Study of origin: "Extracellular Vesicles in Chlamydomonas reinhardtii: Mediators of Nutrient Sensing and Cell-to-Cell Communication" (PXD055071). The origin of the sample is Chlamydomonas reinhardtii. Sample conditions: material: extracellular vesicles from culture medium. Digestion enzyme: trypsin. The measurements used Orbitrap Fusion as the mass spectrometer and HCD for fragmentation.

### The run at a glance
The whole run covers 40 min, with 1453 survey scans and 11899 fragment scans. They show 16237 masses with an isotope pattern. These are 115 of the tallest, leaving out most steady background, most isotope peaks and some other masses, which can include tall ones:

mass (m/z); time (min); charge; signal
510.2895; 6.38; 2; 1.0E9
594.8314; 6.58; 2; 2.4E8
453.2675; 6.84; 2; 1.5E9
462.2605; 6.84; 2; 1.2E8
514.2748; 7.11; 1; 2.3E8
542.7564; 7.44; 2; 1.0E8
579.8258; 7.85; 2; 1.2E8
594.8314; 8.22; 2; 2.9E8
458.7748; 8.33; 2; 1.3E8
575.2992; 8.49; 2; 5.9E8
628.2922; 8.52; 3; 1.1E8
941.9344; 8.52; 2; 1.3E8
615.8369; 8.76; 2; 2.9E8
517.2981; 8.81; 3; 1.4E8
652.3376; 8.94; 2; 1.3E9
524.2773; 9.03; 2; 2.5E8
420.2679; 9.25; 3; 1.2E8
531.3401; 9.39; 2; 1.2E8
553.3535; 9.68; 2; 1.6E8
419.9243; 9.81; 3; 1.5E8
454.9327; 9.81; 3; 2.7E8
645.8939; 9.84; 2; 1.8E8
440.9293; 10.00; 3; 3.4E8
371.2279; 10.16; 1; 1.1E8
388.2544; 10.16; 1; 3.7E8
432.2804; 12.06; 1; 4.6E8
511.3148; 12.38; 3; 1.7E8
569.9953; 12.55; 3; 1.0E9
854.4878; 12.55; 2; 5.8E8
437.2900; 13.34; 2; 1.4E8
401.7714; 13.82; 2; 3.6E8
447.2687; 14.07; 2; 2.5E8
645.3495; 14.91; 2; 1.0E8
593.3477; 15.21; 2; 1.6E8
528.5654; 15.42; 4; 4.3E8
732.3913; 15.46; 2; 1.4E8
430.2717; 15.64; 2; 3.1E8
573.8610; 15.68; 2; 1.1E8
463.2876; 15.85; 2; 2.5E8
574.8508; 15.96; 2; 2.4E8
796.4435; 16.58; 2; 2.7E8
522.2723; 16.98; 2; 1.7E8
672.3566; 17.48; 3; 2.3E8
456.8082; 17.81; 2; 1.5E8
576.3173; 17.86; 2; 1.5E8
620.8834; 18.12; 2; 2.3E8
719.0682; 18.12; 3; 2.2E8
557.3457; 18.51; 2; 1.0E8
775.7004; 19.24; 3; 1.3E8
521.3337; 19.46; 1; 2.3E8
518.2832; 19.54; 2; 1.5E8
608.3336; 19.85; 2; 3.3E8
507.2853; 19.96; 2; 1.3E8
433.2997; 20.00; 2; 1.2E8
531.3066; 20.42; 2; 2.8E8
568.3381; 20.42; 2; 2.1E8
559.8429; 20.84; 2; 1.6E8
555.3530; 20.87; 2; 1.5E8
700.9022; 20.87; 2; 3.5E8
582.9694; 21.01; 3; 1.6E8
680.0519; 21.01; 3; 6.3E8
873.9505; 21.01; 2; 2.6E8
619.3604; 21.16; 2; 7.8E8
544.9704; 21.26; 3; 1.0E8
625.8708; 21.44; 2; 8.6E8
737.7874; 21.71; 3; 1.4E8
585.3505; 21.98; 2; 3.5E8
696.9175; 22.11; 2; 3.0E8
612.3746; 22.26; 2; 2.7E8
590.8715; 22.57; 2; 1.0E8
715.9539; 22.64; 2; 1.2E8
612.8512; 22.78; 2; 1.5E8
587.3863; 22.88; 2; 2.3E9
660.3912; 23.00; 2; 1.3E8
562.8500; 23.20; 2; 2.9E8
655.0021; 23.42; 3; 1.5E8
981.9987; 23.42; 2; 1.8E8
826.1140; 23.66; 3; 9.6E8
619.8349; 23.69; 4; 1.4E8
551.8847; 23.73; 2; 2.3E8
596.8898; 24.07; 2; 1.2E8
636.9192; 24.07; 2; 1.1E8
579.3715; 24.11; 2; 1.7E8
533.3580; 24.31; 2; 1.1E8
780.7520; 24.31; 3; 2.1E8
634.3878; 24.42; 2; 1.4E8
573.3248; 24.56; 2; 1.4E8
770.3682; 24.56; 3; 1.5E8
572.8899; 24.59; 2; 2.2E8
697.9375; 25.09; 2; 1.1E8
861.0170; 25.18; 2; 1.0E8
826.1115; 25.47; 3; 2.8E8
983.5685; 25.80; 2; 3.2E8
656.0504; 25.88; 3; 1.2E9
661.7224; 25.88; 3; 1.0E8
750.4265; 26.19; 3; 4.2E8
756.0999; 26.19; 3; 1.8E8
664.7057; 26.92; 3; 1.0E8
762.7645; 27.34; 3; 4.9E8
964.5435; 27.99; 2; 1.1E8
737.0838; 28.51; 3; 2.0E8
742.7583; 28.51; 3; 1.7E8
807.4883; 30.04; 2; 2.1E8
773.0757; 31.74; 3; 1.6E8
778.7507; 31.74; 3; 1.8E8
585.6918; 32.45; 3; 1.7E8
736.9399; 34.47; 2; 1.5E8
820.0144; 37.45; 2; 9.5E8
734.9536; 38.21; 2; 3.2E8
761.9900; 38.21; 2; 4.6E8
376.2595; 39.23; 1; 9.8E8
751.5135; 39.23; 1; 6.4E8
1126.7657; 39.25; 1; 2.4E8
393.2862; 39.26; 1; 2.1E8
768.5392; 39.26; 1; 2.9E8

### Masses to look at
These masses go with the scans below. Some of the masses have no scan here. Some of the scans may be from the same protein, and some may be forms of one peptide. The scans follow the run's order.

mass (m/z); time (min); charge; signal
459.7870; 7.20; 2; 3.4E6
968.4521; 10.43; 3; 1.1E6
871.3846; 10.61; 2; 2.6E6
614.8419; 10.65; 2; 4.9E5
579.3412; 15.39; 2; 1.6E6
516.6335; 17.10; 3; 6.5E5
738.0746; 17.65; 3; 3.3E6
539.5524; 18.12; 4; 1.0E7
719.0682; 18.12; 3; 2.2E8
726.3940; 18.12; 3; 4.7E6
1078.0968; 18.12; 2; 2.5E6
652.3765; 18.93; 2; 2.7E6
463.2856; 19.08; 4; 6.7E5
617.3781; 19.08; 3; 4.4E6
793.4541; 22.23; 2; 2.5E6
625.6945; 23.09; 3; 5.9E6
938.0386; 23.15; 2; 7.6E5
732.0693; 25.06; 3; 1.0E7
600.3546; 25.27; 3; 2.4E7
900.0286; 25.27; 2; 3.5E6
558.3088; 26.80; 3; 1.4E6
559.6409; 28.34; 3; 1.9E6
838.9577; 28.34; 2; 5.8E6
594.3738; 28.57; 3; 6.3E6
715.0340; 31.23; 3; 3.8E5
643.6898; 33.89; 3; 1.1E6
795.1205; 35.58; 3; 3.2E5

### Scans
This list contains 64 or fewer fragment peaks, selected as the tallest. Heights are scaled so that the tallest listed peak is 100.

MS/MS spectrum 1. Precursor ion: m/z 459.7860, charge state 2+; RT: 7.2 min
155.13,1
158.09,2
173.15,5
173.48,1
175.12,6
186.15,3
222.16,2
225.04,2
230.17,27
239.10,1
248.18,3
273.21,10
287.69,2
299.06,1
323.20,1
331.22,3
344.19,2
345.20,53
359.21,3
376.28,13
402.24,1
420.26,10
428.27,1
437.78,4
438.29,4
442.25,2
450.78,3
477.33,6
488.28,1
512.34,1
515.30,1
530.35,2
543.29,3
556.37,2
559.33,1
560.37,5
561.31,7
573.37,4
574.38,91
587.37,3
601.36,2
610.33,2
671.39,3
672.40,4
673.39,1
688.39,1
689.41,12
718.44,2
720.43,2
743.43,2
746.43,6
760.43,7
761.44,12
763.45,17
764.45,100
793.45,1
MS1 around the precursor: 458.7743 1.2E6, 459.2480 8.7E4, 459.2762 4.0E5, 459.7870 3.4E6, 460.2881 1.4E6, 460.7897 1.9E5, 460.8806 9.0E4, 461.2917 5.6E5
Plausible peptides: unidentified

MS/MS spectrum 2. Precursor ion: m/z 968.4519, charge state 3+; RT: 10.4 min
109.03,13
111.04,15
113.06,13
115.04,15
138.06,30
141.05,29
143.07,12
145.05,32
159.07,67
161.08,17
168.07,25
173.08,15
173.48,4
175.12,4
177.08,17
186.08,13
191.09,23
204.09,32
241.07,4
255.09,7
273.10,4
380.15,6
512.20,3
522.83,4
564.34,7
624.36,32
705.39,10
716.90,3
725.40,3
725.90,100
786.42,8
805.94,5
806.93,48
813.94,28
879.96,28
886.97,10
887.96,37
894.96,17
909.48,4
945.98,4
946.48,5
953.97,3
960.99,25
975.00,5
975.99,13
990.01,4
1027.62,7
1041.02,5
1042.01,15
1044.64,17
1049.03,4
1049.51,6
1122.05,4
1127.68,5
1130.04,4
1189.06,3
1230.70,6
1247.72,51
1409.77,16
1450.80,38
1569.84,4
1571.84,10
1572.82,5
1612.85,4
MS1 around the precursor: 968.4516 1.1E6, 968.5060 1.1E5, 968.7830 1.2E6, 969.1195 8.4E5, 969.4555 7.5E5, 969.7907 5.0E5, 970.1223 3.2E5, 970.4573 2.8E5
Plausible peptides: unassigned

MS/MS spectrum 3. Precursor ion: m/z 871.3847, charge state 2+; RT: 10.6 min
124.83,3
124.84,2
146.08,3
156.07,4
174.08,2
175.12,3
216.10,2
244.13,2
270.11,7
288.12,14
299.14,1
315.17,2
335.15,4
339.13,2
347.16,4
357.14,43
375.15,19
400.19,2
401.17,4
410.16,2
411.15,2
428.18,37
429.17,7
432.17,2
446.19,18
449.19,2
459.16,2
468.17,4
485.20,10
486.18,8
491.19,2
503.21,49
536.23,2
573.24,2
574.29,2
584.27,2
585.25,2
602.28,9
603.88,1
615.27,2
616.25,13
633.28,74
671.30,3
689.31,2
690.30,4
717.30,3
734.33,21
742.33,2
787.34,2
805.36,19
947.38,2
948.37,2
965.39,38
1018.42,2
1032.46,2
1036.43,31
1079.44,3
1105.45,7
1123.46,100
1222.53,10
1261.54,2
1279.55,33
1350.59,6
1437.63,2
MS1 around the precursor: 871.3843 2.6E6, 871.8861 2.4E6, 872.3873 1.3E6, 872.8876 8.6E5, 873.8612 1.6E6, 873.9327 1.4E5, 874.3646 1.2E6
Plausible peptides: unknown

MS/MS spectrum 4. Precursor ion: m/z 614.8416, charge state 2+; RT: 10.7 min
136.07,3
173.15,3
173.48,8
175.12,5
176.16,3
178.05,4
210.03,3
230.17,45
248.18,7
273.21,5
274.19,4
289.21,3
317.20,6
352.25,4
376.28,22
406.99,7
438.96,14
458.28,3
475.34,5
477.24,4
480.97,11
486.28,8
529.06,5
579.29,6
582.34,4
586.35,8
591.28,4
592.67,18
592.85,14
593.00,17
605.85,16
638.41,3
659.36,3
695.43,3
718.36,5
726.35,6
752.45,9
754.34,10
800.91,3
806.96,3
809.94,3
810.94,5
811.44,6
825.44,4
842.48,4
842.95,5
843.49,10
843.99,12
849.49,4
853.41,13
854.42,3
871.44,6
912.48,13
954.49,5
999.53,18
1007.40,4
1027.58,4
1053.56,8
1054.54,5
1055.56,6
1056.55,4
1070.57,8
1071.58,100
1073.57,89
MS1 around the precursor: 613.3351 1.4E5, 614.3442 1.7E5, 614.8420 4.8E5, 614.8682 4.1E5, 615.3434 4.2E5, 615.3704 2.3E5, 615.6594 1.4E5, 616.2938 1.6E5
Plausible peptides: {"[+229.1629]-SC[+57.0215]GGYVK[+229.1629]": "99%"}
Identified fragments:
230.17 → tag ion
376.28 → y1
853.41 → b6
912.48 → y6
754.34 → b5
752.45 → y5
317.20 → b1
726.35 → a5
475.34 → y2
477.24 → b2
591.28 → b4
638.41 → y3
136.07 → Y immonium
289.21 → a1
695.43 → y4

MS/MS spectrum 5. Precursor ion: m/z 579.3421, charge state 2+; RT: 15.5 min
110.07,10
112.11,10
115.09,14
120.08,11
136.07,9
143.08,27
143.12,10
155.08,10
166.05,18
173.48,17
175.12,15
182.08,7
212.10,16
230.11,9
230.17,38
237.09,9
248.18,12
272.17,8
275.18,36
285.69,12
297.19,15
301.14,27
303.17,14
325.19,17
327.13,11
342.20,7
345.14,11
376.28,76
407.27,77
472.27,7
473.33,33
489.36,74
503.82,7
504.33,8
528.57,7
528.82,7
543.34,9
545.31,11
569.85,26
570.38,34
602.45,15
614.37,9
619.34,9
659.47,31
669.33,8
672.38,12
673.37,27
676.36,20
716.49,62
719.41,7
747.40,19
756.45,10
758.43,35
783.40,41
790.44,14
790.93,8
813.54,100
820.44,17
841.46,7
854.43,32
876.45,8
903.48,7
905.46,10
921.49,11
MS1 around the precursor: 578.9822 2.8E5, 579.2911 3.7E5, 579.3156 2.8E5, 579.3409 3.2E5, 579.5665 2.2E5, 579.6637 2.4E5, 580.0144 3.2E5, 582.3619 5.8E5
Plausible peptides: {"AASDPGGLLK[+229.1629]": "99%"}
Identified fragments:
813.54 → y6
407.27 → y6++
376.28 → y1
489.36 → y2
716.49 → y5
230.17 → tag ion
659.47 → y4
143.08 → b2
325.19 → int. PGGL
212.10 → b3-H2O
602.45 → y3
115.09 → a2
345.14 → b4
327.13 → b4-H2O
155.08 → int. PG
230.11 → b3
669.33 → b8

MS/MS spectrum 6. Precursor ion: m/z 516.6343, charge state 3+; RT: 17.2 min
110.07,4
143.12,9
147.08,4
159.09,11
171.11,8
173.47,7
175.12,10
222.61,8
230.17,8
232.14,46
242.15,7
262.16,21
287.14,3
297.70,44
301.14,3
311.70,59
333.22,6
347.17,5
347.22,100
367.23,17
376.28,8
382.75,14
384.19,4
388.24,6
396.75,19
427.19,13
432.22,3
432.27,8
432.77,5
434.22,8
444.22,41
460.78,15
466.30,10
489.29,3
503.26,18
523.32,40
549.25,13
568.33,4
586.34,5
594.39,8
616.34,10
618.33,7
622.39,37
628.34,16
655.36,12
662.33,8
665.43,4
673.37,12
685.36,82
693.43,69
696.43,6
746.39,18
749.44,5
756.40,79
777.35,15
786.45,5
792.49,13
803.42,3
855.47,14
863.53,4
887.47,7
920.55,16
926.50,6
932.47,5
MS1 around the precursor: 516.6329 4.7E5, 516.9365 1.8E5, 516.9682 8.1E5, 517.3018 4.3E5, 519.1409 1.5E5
Plausible peptides: {"[+229.1629]-HVGVAVAGLAPDGR": "99%"}
Identified fragments:
347.22 → b5++
685.36 → y7
756.40 → y8
693.43 → b5
311.70 → b4++
232.14 → y2
444.22 → y4
523.32 → b3
622.39 → b4
262.16 → b3++
396.75 → b6++
367.23 → b1
628.34 → y6
920.55 → b8
460.78 → b8++
855.47 → y9
427.19 → y4-NH3
792.49 → b6
466.30 → b2
175.12 → y1
143.12 → int. VA-CO
171.11 → int. VA
222.61 → y4++
230.17 → tag ion
594.39 → a4
242.15 → int. AVA
926.50 → y10
347.17 → y3
863.53 → b7
110.07 → H immonium
665.43 → a5

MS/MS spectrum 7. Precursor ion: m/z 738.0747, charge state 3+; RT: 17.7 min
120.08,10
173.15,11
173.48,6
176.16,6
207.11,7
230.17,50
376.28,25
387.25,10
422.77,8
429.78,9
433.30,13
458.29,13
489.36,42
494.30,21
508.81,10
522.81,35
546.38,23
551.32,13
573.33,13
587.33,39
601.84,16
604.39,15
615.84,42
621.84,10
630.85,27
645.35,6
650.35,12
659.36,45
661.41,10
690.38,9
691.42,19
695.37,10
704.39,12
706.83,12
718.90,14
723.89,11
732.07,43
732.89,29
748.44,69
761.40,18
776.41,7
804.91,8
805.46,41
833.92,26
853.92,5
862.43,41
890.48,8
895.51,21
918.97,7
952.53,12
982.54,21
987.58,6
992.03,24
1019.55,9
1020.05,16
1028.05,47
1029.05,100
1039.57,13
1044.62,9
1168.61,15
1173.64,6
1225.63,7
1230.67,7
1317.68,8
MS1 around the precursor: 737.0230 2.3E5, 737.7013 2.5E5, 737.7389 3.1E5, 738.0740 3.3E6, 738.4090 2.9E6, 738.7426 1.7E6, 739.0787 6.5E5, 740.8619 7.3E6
Plausible peptides: no reliable match

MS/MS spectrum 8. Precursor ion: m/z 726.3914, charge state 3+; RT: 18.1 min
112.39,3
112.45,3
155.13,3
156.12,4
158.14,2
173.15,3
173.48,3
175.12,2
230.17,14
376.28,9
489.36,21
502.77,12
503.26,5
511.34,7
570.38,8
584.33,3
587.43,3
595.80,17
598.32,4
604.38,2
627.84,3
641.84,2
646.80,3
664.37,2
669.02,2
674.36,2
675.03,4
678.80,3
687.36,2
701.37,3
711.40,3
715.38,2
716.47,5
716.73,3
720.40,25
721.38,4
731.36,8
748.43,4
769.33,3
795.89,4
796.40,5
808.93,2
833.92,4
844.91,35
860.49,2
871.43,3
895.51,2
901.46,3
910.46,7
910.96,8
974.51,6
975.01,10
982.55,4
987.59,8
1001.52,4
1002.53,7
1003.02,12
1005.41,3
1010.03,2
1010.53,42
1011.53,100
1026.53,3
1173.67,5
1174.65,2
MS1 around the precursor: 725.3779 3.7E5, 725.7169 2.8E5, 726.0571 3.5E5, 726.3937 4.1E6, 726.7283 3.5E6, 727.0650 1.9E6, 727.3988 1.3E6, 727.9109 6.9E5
Plausible peptides: {"[+229.1629]-K[+229.1629]EAAEGESFGSDLK[+229.1629] and a sodium ion in place of a proton (+21.982 Da), position not fixed by the fragments": "90%"}
Identified fragments:
844.91 → b12++
720.40 → prec-H2O+++
489.36 → y2
595.80 → y9++
230.17 → tag ion
376.28 → y1
731.36 → y12++
987.59 → b5
716.47 → b2
598.32 → b7++
748.43 → y5
982.55 → y7
795.89 → y13++
901.46 → b13++
587.43 → b1
715.38 → b9++
641.84 → b8++
895.51 → y6
604.38 → y3

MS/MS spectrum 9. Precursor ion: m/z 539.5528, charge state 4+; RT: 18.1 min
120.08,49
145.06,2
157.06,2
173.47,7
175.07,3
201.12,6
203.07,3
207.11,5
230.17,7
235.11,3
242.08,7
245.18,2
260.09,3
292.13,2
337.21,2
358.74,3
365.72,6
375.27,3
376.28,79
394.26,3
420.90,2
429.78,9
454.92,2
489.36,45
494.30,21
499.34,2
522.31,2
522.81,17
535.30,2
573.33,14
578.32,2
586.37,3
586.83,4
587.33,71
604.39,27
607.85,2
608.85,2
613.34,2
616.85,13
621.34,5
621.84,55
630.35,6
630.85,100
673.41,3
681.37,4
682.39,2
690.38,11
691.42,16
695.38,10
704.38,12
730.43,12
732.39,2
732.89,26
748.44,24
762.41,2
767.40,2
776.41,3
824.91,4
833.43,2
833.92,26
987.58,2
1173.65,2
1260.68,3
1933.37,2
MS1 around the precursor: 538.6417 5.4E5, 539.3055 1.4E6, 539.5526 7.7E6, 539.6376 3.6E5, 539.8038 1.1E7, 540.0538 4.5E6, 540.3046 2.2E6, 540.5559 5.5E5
Relative to scan 8, the neutral mass is about 21.97 Da lighter. The peaks in common include that scan's b5, y1, y2, y3 and y5. Shifted by that mass, divided by the ion's charge: scan 8's b7++ to 587.33, b8++ to 630.85, b9++ to 704.38, b12++ to 833.92.
Plausible peptides: {"[+229.1629]-K[+229.1629]EAAEGESFGSDLK[+229.1629]": "99%"}
Identified fragments:
630.85 → b8++
376.28 → y1
587.33 → b7++
621.84 → b8-H2O++
120.08 → F immonium
489.36 → y2
604.39 → y3
833.92 → b12++
732.89 → b10++
748.44 → y5
494.30 → b5++
522.81 → b6++
691.42 → y4
704.38 → b9++
730.43 → y5-H2O
695.38 → b9-H2O++
429.78 → b4++
230.17 → tag ion
242.08 → int. GSD-H2O
365.72 → y5-H2O++
207.11 → int. SF-CO
824.91 → b12-H2O++
203.07 → int. SD
394.26 → b3++
260.09 → int. GSD
673.41 → y4-H2O
175.07 → int. SD-CO
358.74 → b2++
586.37 → y3-H2O
776.41 → b11++
1260.68 → b8
235.11 → int. SF
337.21 → y4-H2O++
1173.65 → b7
245.18 → y2++
767.40 → b11-H2O++
535.30 → prec-NH3++++
578.32 → b7-H2O++
987.58 → b5
292.13 → int. SFG
145.06 → int. GS

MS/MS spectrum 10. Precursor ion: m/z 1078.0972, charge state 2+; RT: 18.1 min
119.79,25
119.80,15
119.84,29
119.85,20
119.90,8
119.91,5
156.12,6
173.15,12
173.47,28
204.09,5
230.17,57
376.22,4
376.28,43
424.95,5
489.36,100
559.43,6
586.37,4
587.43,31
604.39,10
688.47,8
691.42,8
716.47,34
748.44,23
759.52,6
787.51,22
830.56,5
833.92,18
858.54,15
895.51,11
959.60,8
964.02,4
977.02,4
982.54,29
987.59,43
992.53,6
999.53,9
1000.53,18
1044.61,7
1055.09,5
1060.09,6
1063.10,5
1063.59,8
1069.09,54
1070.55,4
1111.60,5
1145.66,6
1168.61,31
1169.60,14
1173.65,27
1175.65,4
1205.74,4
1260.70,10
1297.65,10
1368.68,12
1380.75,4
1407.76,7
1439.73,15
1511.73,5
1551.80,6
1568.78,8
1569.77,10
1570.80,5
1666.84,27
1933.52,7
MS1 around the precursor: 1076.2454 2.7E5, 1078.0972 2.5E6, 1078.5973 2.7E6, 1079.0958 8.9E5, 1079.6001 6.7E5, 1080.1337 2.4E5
Same neutral mass as scan 9, in a different charge state and at about the same time. Shared peaks include that scan's b7, b8, b12++, y1, y2, y3, y4 and y5.
Plausible peptides: {"[+229.1629]-K[+229.1629]EAAEGESFGSDLK[+229.1629]": "99%"}
Identified fragments:
489.36 → y2
230.17 → tag ion
1069.09 → prec-H2O++
376.28 → y1
987.59 → b5
716.47 → b2
1168.61 → y9
587.43 → b1
982.54 → y7
1173.65 → b7
1666.84 → b12
748.44 → y5
787.51 → b3
833.92 → b12++
858.54 → b4
1439.73 → y12
1368.68 → y11
895.51 → y6
604.39 → y3
1260.70 → b8
1569.77 → y13 M+1
1297.65 → y10
691.42 → y4
1568.78 → y13
959.60 → a5
688.47 → a2
1044.61 → b6
1407.76 → b9
559.43 → a1
1145.66 → a7
1551.80 → b11
759.52 → a3
1111.60 → y8
586.37 → y3-H2O

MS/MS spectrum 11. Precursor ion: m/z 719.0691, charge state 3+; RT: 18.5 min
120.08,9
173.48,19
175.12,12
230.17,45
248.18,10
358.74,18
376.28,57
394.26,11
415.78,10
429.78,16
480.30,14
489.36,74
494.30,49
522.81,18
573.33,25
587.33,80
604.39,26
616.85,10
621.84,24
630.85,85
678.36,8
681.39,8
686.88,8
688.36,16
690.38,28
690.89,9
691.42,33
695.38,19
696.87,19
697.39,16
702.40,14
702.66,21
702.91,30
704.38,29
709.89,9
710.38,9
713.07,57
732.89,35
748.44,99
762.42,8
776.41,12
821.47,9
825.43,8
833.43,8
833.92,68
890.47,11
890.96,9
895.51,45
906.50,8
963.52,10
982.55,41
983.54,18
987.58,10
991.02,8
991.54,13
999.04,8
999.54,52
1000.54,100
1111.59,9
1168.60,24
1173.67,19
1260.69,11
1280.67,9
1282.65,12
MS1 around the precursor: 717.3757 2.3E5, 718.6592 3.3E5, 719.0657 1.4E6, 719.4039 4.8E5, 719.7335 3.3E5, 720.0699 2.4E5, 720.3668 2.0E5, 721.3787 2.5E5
The same neutral mass as scan 9, at another charge and at about the same time. Recurring here: scan 9's b10++, b11++, b12++, y1, y2, y3, y4 and y5.
Plausible peptides: {"[+229.1629]-K[+229.1629]EAAEGESFGSDLK[+229.1629]": "99%"}
Identified fragments:
748.44 → y5
630.85 → b8++
587.33 → b7++
489.36 → y2
833.92 → b12++
713.07 → prec-H2O+++
376.28 → y1
494.30 → b5++
895.51 → y6
230.17 → tag ion
982.55 → y7
732.89 → b10++
691.42 → y4
704.38 → b9++
604.39 → y3
621.84 → b8-H2O++
1168.60 → y9
1173.67 → b7
695.38 → b9-H2O++
358.74 → b2++
522.81 → b6++
429.78 → b4++
776.41 → b11++
890.47 → b13++
394.26 → b3++
1260.69 → b8
987.58 → b5
120.08 → F immonium
1111.59 → y8

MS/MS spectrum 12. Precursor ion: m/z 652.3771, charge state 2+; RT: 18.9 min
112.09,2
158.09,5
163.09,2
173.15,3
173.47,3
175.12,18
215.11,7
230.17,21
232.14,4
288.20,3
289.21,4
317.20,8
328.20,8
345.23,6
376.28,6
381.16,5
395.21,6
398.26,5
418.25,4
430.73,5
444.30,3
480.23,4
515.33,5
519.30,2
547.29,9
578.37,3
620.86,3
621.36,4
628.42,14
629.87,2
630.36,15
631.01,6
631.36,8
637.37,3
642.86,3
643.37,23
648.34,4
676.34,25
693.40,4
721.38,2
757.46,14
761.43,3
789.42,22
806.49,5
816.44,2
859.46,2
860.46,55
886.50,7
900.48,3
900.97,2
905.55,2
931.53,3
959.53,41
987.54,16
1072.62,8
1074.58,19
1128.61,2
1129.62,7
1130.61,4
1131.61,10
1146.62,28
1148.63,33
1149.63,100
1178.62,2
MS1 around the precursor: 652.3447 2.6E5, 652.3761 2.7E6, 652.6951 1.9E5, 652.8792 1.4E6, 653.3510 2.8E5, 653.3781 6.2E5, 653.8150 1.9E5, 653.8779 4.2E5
Plausible peptides: {"[+229.1629]-STEELAVIGR": "99%"}
Identified fragments:
860.46 → b6
959.53 → b7
676.34 → b4
643.37 → prec-H2O++
789.42 → b5
230.17 → tag ion
175.12 → y1
987.54 → y9
628.42 → y6
757.46 → y7
547.29 → b3
317.20 → b1
1072.62 → b8
328.20 → y3-NH3
886.50 → y8
1129.62 → b9
215.11 → y2-NH3
345.23 → y3
515.33 → y5
158.09 → y1-NH3
232.14 → y2
648.34 → a4
289.21 → a1
418.25 → b2
761.43 → a5
931.53 → a7
444.30 → y4
112.09 → R-NH3 immonium
519.30 → a3

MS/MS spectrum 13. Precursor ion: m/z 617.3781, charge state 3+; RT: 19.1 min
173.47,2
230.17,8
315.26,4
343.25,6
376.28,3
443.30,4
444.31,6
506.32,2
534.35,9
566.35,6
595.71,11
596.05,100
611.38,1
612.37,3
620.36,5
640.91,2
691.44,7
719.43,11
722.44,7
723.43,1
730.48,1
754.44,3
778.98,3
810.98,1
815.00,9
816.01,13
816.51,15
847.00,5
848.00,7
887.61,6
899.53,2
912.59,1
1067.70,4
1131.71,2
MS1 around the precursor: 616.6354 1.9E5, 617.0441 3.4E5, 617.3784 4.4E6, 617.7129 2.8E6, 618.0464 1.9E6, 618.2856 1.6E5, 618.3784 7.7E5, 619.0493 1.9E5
Plausible peptides: {"[+229.1629]-IYGGVPM[+15.9949]PGK[+229.1629]K[+229.1629]": "99%"}
Identified fragments:
596.05 → prec-CH4SO+++
719.43 → b5
534.35 → y6-CH4SO++
230.17 → tag ion
722.44 → y10-CH4SO++
691.44 → a5
887.61 → y4
566.35 → y6++
444.31 → y4++
343.25 → b1
620.36 → b4
1067.70 → y6-CH4SO
315.26 → a1
754.44 → y10++
376.28 → y1
506.32 → b2
899.53 → b7-CH4SO
611.38 → prec-H2O+++

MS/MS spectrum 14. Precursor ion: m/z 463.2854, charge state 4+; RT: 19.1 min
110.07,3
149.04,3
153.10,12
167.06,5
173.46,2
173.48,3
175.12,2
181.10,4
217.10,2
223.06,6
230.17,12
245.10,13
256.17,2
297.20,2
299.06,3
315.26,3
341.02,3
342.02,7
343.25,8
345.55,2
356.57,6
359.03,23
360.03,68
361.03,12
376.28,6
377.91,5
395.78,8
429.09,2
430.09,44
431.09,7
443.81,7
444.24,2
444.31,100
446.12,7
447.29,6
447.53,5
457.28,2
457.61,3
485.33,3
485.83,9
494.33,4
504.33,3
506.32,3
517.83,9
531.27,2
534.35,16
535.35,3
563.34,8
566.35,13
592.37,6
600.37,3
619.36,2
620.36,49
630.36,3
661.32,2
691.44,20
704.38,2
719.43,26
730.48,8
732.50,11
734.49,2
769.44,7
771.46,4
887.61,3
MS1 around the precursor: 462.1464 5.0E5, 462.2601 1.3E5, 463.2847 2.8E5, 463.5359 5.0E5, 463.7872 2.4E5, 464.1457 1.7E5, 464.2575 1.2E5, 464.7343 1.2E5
The same neutral mass as scan 13, at another charge and at about the same time. Recurring here: scan 13's b1, b2, b4, b5, y1, y4, y4++ and y6++.
Plausible peptides: {"[+229.1629]-IYGGVPM[+15.9949]PGK[+229.1629]K[+229.1629]": "99%"}
Identified fragments:
444.31 → y4++
620.36 → b4
719.43 → b5
691.44 → a5
534.35 → y6-CH4SO++
566.35 → y6++
230.17 → tag ion
485.83 → y5-CH4SO++
517.83 → y5++
563.34 → b3
343.25 → b1
395.78 → y3++
447.29 → prec-CH4SO++++
376.28 → y1
592.37 → a4
447.53 → prec-CH4SO++++ M+1
377.91 → y6+++
315.26 → a1
506.32 → b2
535.35 → a3
887.61 → y4
345.55 → y5+++

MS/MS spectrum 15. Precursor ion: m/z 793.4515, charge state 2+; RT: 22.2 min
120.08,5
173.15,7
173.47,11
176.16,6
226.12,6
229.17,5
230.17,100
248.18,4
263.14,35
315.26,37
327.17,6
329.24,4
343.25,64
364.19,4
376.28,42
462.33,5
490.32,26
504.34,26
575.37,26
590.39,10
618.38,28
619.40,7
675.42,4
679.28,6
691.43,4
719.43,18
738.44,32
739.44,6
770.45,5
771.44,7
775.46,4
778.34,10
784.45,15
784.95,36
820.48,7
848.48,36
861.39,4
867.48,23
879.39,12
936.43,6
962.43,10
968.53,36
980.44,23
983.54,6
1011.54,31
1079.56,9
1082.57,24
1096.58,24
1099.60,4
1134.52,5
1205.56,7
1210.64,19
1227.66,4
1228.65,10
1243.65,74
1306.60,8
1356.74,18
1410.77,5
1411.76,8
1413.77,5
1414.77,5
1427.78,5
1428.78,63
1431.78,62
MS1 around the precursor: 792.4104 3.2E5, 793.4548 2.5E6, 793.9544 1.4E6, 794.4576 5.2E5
Plausible peptides: {"[+229.1629]-IFQTEYAQK[+229.1629]": "99%"}
Identified fragments:
230.17 → tag ion
1243.65 → y8
343.25 → b1
376.28 → y1
315.26 → a1
784.95 → prec-NH3++
968.53 → y6
848.48 → b5
1011.54 → b6
618.38 → b3
575.37 → y3
490.32 → b2
504.34 → y2
1082.57 → b7
1096.58 → y7
867.48 → y5
1210.64 → b8
719.43 → b4
784.45 → prec-H2O++
590.39 → a3
1079.56 → y7-NH3
820.48 → a5
983.54 → a6
462.33 → a2
120.08 → F immonium
691.43 → a4

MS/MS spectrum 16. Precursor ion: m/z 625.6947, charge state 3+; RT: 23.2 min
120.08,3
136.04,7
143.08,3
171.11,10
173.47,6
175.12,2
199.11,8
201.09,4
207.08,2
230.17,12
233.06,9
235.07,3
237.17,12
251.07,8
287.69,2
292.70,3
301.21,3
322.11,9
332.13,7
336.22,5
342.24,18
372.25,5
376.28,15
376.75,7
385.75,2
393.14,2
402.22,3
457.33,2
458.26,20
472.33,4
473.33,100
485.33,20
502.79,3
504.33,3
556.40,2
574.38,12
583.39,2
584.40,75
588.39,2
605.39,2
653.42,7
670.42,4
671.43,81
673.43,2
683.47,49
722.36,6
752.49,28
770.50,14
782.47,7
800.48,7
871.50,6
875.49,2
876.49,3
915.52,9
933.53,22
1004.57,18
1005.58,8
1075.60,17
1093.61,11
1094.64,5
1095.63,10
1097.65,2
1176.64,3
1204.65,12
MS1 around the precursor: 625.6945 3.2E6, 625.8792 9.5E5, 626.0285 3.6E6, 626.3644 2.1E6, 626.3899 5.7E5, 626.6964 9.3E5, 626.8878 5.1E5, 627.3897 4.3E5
Plausible peptides: {"[+229.1629]-AALVVSM[+31.9898]AAEPTPK[+229.1629]": "90%"}
Identified fragments:
473.33 → y2
671.43 → y4
584.40 → b4
683.47 → b5
752.49 → b6-H2O
933.53 → b7
485.33 → b3
1004.57 → b8
1075.60 → b9
376.28 → y1
770.50 → b6
237.17 → y2++
1204.65 → b10
574.38 → y3
230.17 → tag ion
171.11 → int. PT-CO
322.11 → int. SM[+31.9898]A
233.06 → int. SM[+31.9898]-H2O
915.52 → b7-H2O
199.11 → int. PT
251.07 → int. SM[+31.9898]
800.48 → y5
653.42 → y4-H2O
782.47 → y5-H2O
871.50 → y6
372.25 → b2
336.22 → y4++
201.09 → int. AE
301.21 → b1
143.08 → int. AA
235.07 → int. M[+31.9898]A
287.69 → y3++
207.08 → int. M[+31.9898]A-CO
393.14 → int. SM[+31.9898]AA
457.33 → a3

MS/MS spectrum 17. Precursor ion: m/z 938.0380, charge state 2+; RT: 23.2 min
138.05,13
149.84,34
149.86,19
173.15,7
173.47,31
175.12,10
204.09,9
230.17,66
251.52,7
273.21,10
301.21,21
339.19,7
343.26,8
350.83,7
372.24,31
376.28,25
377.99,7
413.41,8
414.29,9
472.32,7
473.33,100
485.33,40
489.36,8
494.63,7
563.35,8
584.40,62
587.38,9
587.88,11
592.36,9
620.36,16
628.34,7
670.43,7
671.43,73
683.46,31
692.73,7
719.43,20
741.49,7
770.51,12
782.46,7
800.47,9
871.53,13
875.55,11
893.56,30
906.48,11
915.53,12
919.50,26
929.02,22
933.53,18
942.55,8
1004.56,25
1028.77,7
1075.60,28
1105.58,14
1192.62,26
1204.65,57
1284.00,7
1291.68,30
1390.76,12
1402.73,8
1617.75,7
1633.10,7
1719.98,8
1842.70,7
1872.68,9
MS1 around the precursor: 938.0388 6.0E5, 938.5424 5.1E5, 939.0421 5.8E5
Same neutral mass as scan 16, at another charge and at about the same time. The peaks in common include that scan's b7, b8, b9, b10, y1, y2, y4 and y5.
Plausible peptides: {"[+229.1629]-AALVVSM[+31.9898]AAEPTPK[+229.1629]": "90%"}
Identified fragments:
473.33 → y2
671.43 → y4
230.17 → tag ion
584.40 → b4
1204.65 → b10
485.33 → b3
372.24 → b2
683.46 → b5
1291.68 → y10
1075.60 → b9
1192.62 → y9
376.28 → y1
1004.56 → b8
301.21 → b1
933.53 → b7
1105.58 → y8
1390.76 → y11
915.53 → b7-H2O
770.51 → b6
273.21 → a1
800.47 → y5
942.55 → y7
1402.73 → b12
782.46 → y5-H2O

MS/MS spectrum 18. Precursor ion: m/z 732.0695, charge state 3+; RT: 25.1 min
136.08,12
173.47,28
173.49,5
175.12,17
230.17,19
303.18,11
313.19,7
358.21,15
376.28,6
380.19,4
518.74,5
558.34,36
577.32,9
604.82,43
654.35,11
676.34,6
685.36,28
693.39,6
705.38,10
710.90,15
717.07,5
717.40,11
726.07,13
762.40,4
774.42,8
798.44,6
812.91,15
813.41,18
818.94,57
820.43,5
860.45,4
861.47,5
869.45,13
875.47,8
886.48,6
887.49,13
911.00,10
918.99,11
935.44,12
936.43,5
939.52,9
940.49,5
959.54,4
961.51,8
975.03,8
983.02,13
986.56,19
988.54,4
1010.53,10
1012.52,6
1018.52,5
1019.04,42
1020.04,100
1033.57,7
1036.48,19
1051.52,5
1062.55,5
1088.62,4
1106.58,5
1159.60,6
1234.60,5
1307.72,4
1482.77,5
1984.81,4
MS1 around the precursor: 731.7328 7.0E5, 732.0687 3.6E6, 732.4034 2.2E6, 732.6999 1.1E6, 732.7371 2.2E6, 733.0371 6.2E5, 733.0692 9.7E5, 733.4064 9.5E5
Plausible peptides: {"[+229.1629]-GTANM[+31.9898]K[+229.1629]DVLTDLAGAAR": "85%"}
Identified fragments:
818.94 → b11++
604.82 → b7++
558.34 → y6
986.56 → y10
230.17 → tag ion
175.12 → y1
710.90 → b9++
887.49 → y9
726.07 → prec-H2O+++
654.35 → b8++
1010.53 → b16++
911.00 → b13++
939.52 → b14++
975.03 → b15++
774.42 → y8
875.47 → b12++
313.19 → int. LAGA
1307.72 → b8

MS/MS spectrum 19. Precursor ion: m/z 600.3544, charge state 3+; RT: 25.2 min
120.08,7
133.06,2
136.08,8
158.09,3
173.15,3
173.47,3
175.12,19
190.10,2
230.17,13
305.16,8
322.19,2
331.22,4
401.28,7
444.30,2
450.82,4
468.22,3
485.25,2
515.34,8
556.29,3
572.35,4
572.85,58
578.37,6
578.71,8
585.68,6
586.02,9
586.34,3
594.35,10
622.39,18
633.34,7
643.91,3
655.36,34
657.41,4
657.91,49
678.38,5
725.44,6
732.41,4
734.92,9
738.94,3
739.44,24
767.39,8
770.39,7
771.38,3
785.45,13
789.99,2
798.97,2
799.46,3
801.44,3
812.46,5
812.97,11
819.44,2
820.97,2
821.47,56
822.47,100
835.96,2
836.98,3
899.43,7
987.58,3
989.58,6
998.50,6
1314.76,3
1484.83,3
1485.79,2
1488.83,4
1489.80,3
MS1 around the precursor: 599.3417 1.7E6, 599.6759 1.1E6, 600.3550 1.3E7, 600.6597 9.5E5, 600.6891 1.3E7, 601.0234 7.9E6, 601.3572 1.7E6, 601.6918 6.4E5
Plausible peptides: {"[+229.1629]-TLK[+229.1629]VEDVAYFR": "99%"}
Identified fragments:
572.85 → b6++
657.91 → b8++
655.36 → y5
739.44 → b9++
175.12 → y1
622.39 → b7++
230.17 → tag ion
812.97 → b10++
594.35 → prec-H2O+++
734.92 → y10++
305.16 → y2-NH3
515.34 → b5++
136.08 → Y immonium
120.08 → F immonium
899.43 → y7
401.28 → b3++
770.39 → y6
998.50 → y8
678.38 → y9++
331.22 → b1
450.82 → b4++
158.09 → y1-NH3
468.22 → y3-NH3
556.29 → y4
485.25 → y3
322.19 → y2
444.30 → b2

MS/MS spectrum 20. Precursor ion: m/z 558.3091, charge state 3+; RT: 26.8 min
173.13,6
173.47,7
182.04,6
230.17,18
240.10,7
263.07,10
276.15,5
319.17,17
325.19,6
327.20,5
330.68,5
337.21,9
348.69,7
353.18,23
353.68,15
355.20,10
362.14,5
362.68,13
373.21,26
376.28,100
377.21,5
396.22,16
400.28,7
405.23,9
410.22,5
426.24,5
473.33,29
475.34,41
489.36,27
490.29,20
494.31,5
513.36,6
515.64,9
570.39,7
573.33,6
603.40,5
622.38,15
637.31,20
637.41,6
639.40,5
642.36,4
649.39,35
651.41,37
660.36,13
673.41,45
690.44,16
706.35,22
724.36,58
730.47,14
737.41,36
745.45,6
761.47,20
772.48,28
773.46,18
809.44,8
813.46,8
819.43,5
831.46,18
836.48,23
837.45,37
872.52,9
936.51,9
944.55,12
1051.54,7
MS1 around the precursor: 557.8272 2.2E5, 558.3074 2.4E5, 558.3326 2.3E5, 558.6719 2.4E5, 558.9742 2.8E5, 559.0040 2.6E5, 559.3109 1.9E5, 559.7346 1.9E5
Plausible peptides: {"[+229.1629]-M[+31.9898]LMSIVDM[+15.9949]VK[+229.1629]": "55%", "[+229.1629]-MLM[+31.9898]SIVDM[+15.9949]VK[+229.1629]": "35%"}
Identified fragments under the best match:
376.28 → y1
724.36 → b4
673.41 → y4-CH4SO
475.34 → y2
837.45 → b5
737.41 → y4
772.48 → y5-CH4SO
836.48 → y5
706.35 → b4-H2O
230.17 → tag ion
622.38 → y3
936.51 → b6
1051.54 → b7
819.43 → b5-H2O
362.14 → int. VDM[+15.9949]

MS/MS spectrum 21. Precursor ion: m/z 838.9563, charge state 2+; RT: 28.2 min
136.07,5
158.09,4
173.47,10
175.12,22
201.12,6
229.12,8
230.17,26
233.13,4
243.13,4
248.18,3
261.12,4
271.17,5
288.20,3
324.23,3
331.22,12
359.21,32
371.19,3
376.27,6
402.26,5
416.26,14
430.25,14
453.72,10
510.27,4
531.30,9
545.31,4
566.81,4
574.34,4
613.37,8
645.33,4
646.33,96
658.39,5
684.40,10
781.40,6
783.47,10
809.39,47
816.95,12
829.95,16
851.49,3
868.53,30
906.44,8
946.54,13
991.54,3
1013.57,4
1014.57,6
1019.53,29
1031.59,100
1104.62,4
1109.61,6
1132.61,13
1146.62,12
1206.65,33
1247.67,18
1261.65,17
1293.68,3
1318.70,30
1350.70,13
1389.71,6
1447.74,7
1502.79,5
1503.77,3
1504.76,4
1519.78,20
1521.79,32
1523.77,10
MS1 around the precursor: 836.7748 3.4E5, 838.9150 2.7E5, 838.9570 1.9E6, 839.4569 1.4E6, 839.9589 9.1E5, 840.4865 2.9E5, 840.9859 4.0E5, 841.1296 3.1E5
Plausible peptides: {"[+229.1629]-EATDYPLLEQLR": "99%"}
Identified fragments:
1031.59 → y8
646.33 → b4
809.39 → b5
359.21 → b1
1318.70 → y11
868.53 → y7
1019.53 → b7
230.17 → tag ion
175.12 → y1
1247.67 → y10
1261.65 → b9
829.95 → prec-H2O++
430.25 → b2
416.26 → y3
1132.61 → b8
1146.62 → y9
331.22 → a1
531.30 → b3
906.44 → b6
1389.71 → b10
271.17 → y2-NH3
658.39 → y5
402.26 → a2
1502.79 → b11
136.07 → Y immonium
158.09 → y1-NH3
261.12 → int. YP
233.13 → int. YP-CO
243.13 → int. LE
545.31 → y4
1013.57 → y8-H2O
1104.62 → a8
991.54 → a7
371.19 → int. LEQ
324.23 → int. PLL
288.20 → y2
851.49 → y7-NH3

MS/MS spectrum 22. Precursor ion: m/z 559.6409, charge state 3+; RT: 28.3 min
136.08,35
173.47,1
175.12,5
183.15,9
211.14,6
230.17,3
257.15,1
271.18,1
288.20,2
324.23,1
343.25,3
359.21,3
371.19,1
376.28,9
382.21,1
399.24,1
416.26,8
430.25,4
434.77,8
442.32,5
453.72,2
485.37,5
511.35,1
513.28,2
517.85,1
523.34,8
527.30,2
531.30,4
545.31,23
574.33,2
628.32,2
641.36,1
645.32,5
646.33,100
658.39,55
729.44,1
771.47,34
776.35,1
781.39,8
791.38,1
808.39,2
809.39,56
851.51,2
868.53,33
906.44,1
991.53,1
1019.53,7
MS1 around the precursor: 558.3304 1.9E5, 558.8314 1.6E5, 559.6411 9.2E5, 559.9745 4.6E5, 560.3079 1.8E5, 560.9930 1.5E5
Same neutral mass as scan 21, at another charge and at about the same time. The peaks in common include scan 21's b6, b7, y1, y2, y3, y4, y5 and y7.
Plausible peptides: {"[+229.1629]-EATDYPLLEQLR": "99%"}
Identified fragments:
646.33 → b4
809.39 → b5
658.39 → y5
136.08 → Y immonium
771.47 → y6
868.53 → y7
545.31 → y4
183.15 → int. PL-CO
416.26 → y3
434.77 → y7++
781.39 → a5
1019.53 → b7
211.14 → int. PL
175.12 → y1
531.30 → b3
430.25 → b2
230.17 → tag ion
359.21 → b1
513.28 → b3-H2O
628.32 → b4-H2O
527.30 → y4-H2O
851.51 → y7-NH3
288.20 → y2
271.18 → y2-NH3
371.19 → int. LEQ
906.44 → b6
399.24 → y3-NH3
641.36 → y5-NH3
991.53 → a7
324.23 → int. PLL
791.38 → b5-H2O

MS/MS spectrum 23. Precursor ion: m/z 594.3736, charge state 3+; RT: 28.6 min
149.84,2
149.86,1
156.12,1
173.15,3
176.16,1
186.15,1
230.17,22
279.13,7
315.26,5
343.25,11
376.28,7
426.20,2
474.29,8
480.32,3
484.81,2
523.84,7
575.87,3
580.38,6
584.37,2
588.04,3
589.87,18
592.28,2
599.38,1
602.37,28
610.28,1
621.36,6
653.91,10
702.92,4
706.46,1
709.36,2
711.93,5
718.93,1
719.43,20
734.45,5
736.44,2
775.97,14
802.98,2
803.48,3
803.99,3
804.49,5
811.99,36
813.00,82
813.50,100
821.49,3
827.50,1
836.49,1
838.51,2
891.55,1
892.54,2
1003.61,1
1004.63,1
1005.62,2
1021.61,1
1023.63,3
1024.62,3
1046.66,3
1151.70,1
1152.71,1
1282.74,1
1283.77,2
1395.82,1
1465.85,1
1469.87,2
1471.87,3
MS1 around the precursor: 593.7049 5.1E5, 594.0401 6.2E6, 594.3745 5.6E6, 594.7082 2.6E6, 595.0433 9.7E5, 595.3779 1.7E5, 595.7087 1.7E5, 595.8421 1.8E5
Plausible peptides: {"[+229.1629]-LMFLSK[+229.1629]PEK[+229.1629] as its M+1 isotope": "99%"}
Identified fragments:
602.37 → y3
230.17 → tag ion
719.43 → y8++
589.87 → b6++
343.25 → b1
653.91 → y7++
474.29 → b2
376.28 → y1
523.84 → y5++
621.36 → b3
580.38 → y6++
734.45 → b4
315.26 → a1
702.92 → b8++
821.49 → b5
588.04 → prec-H2O+++
1046.66 → y5
480.32 → y4++
706.46 → a4

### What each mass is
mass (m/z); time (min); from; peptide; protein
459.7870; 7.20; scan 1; unknown; -
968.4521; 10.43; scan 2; unknown; -
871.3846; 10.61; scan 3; unknown; -
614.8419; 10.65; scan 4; [+229.1629]-SC[+57.0215]GGYVK[+229.1629]; Fungal lipase-type domain-containing protein (A0A2K3DE56)
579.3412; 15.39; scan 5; AASDPGGLLK[+229.1629]; Fungal lipase-type domain-containing protein (A0A2K3DE56)
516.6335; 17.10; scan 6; [+229.1629]-HVGVAVAGLAPDGR; Proteasome subunit alpha type-3 (A8HP17)
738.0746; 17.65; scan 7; unknown; -
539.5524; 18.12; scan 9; [+229.1629]-K[+229.1629]EAAEGESFGSDLK[+229.1629]; Fungal lipase-type domain-containing protein (A0A2K3DE56)
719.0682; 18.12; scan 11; [+229.1629]-K[+229.1629]EAAEGESFGSDLK[+229.1629]; Fungal lipase-type domain-containing protein (A0A2K3DE56)
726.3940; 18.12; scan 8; [+229.1629]-K[+229.1629]EAAEGESFGSDLK[+229.1629] and a sodium ion in place of a proton (+21.982 Da), position not fixed by the fragments; Fungal lipase-type domain-containing protein (A0A2K3DE56)
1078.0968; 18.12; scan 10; [+229.1629]-K[+229.1629]EAAEGESFGSDLK[+229.1629]; Fungal lipase-type domain-containing protein (A0A2K3DE56)
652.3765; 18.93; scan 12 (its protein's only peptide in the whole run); [+229.1629]-STEELAVIGR; Uncharacterized protein (A8IXQ5) (rests on one peptide)
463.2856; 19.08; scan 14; [+229.1629]-IYGGVPM[+15.9949]PGK[+229.1629]K[+229.1629]; Fungal lipase-type domain-containing protein (A0A2K3DE56)
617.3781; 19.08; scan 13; [+229.1629]-IYGGVPM[+15.9949]PGK[+229.1629]K[+229.1629]; Fungal lipase-type domain-containing protein (A0A2K3DE56)
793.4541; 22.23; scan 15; [+229.1629]-IFQTEYAQK[+229.1629]; Proteasome subunit alpha type-3 (A8HP17)
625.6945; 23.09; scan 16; [+229.1629]-AALVVSM[+31.9898]AAEPTPK[+229.1629]; Fungal lipase-type domain-containing protein (A0A2K3DE56)
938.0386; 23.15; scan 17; [+229.1629]-AALVVSM[+31.9898]AAEPTPK[+229.1629]; Fungal lipase-type domain-containing protein (A0A2K3DE56)
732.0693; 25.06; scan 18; [+229.1629]-GTANM[+31.9898]K[+229.1629]DVLTDLAGAAR; Fungal lipase-type domain-containing protein (A0A2K3DE56)
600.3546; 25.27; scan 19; [+229.1629]-TLK[+229.1629]VEDVAYFR; Fungal lipase-type domain-containing protein (A0A2K3DE56)
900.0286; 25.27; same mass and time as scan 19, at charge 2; [+229.1629]-TLK[+229.1629]VEDVAYFR; Fungal lipase-type domain-containing protein (A0A2K3DE56)
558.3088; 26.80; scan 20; [+229.1629]-M[+31.9898]LMSIVDM[+15.9949]VK[+229.1629] (site uncertain); Fungal lipase-type domain-containing protein (A0A2K3DE56)
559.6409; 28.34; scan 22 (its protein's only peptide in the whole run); [+229.1629]-EATDYPLLEQLR; Uncharacterized protein (A0A2K3DZT0) (rests on one peptide)
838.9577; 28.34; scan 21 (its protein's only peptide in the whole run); [+229.1629]-EATDYPLLEQLR; Uncharacterized protein (A0A2K3DZT0) (rests on one peptide)
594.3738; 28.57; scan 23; [+229.1629]-LMFLSK[+229.1629]PEK[+229.1629] as its M+1 isotope; Fungal lipase-type domain-containing protein (A0A2K3DE56)
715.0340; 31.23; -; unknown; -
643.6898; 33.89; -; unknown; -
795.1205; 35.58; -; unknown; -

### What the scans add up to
- Scans 4, 5, 8, 9, 10, 11, 13, 14, 16, 17, 18, 19, 20 and 23: 9 peptides of Fungal lipase-type domain-containing protein (CHLRE_09g390615v5, A0A2K3DE56). These scans cover residues 25-38, 74-83, 149-173, 200-216, 283-293, 386-395, 426-434 and 464-470 of its 483 residues.
- Scans 6 and 15: 2 peptides of Proteasome subunit alpha type-3 (CHLRE_14g619550v5, A8HP17). These scans cover residues 21-29 and 73-86 of its 249 residues.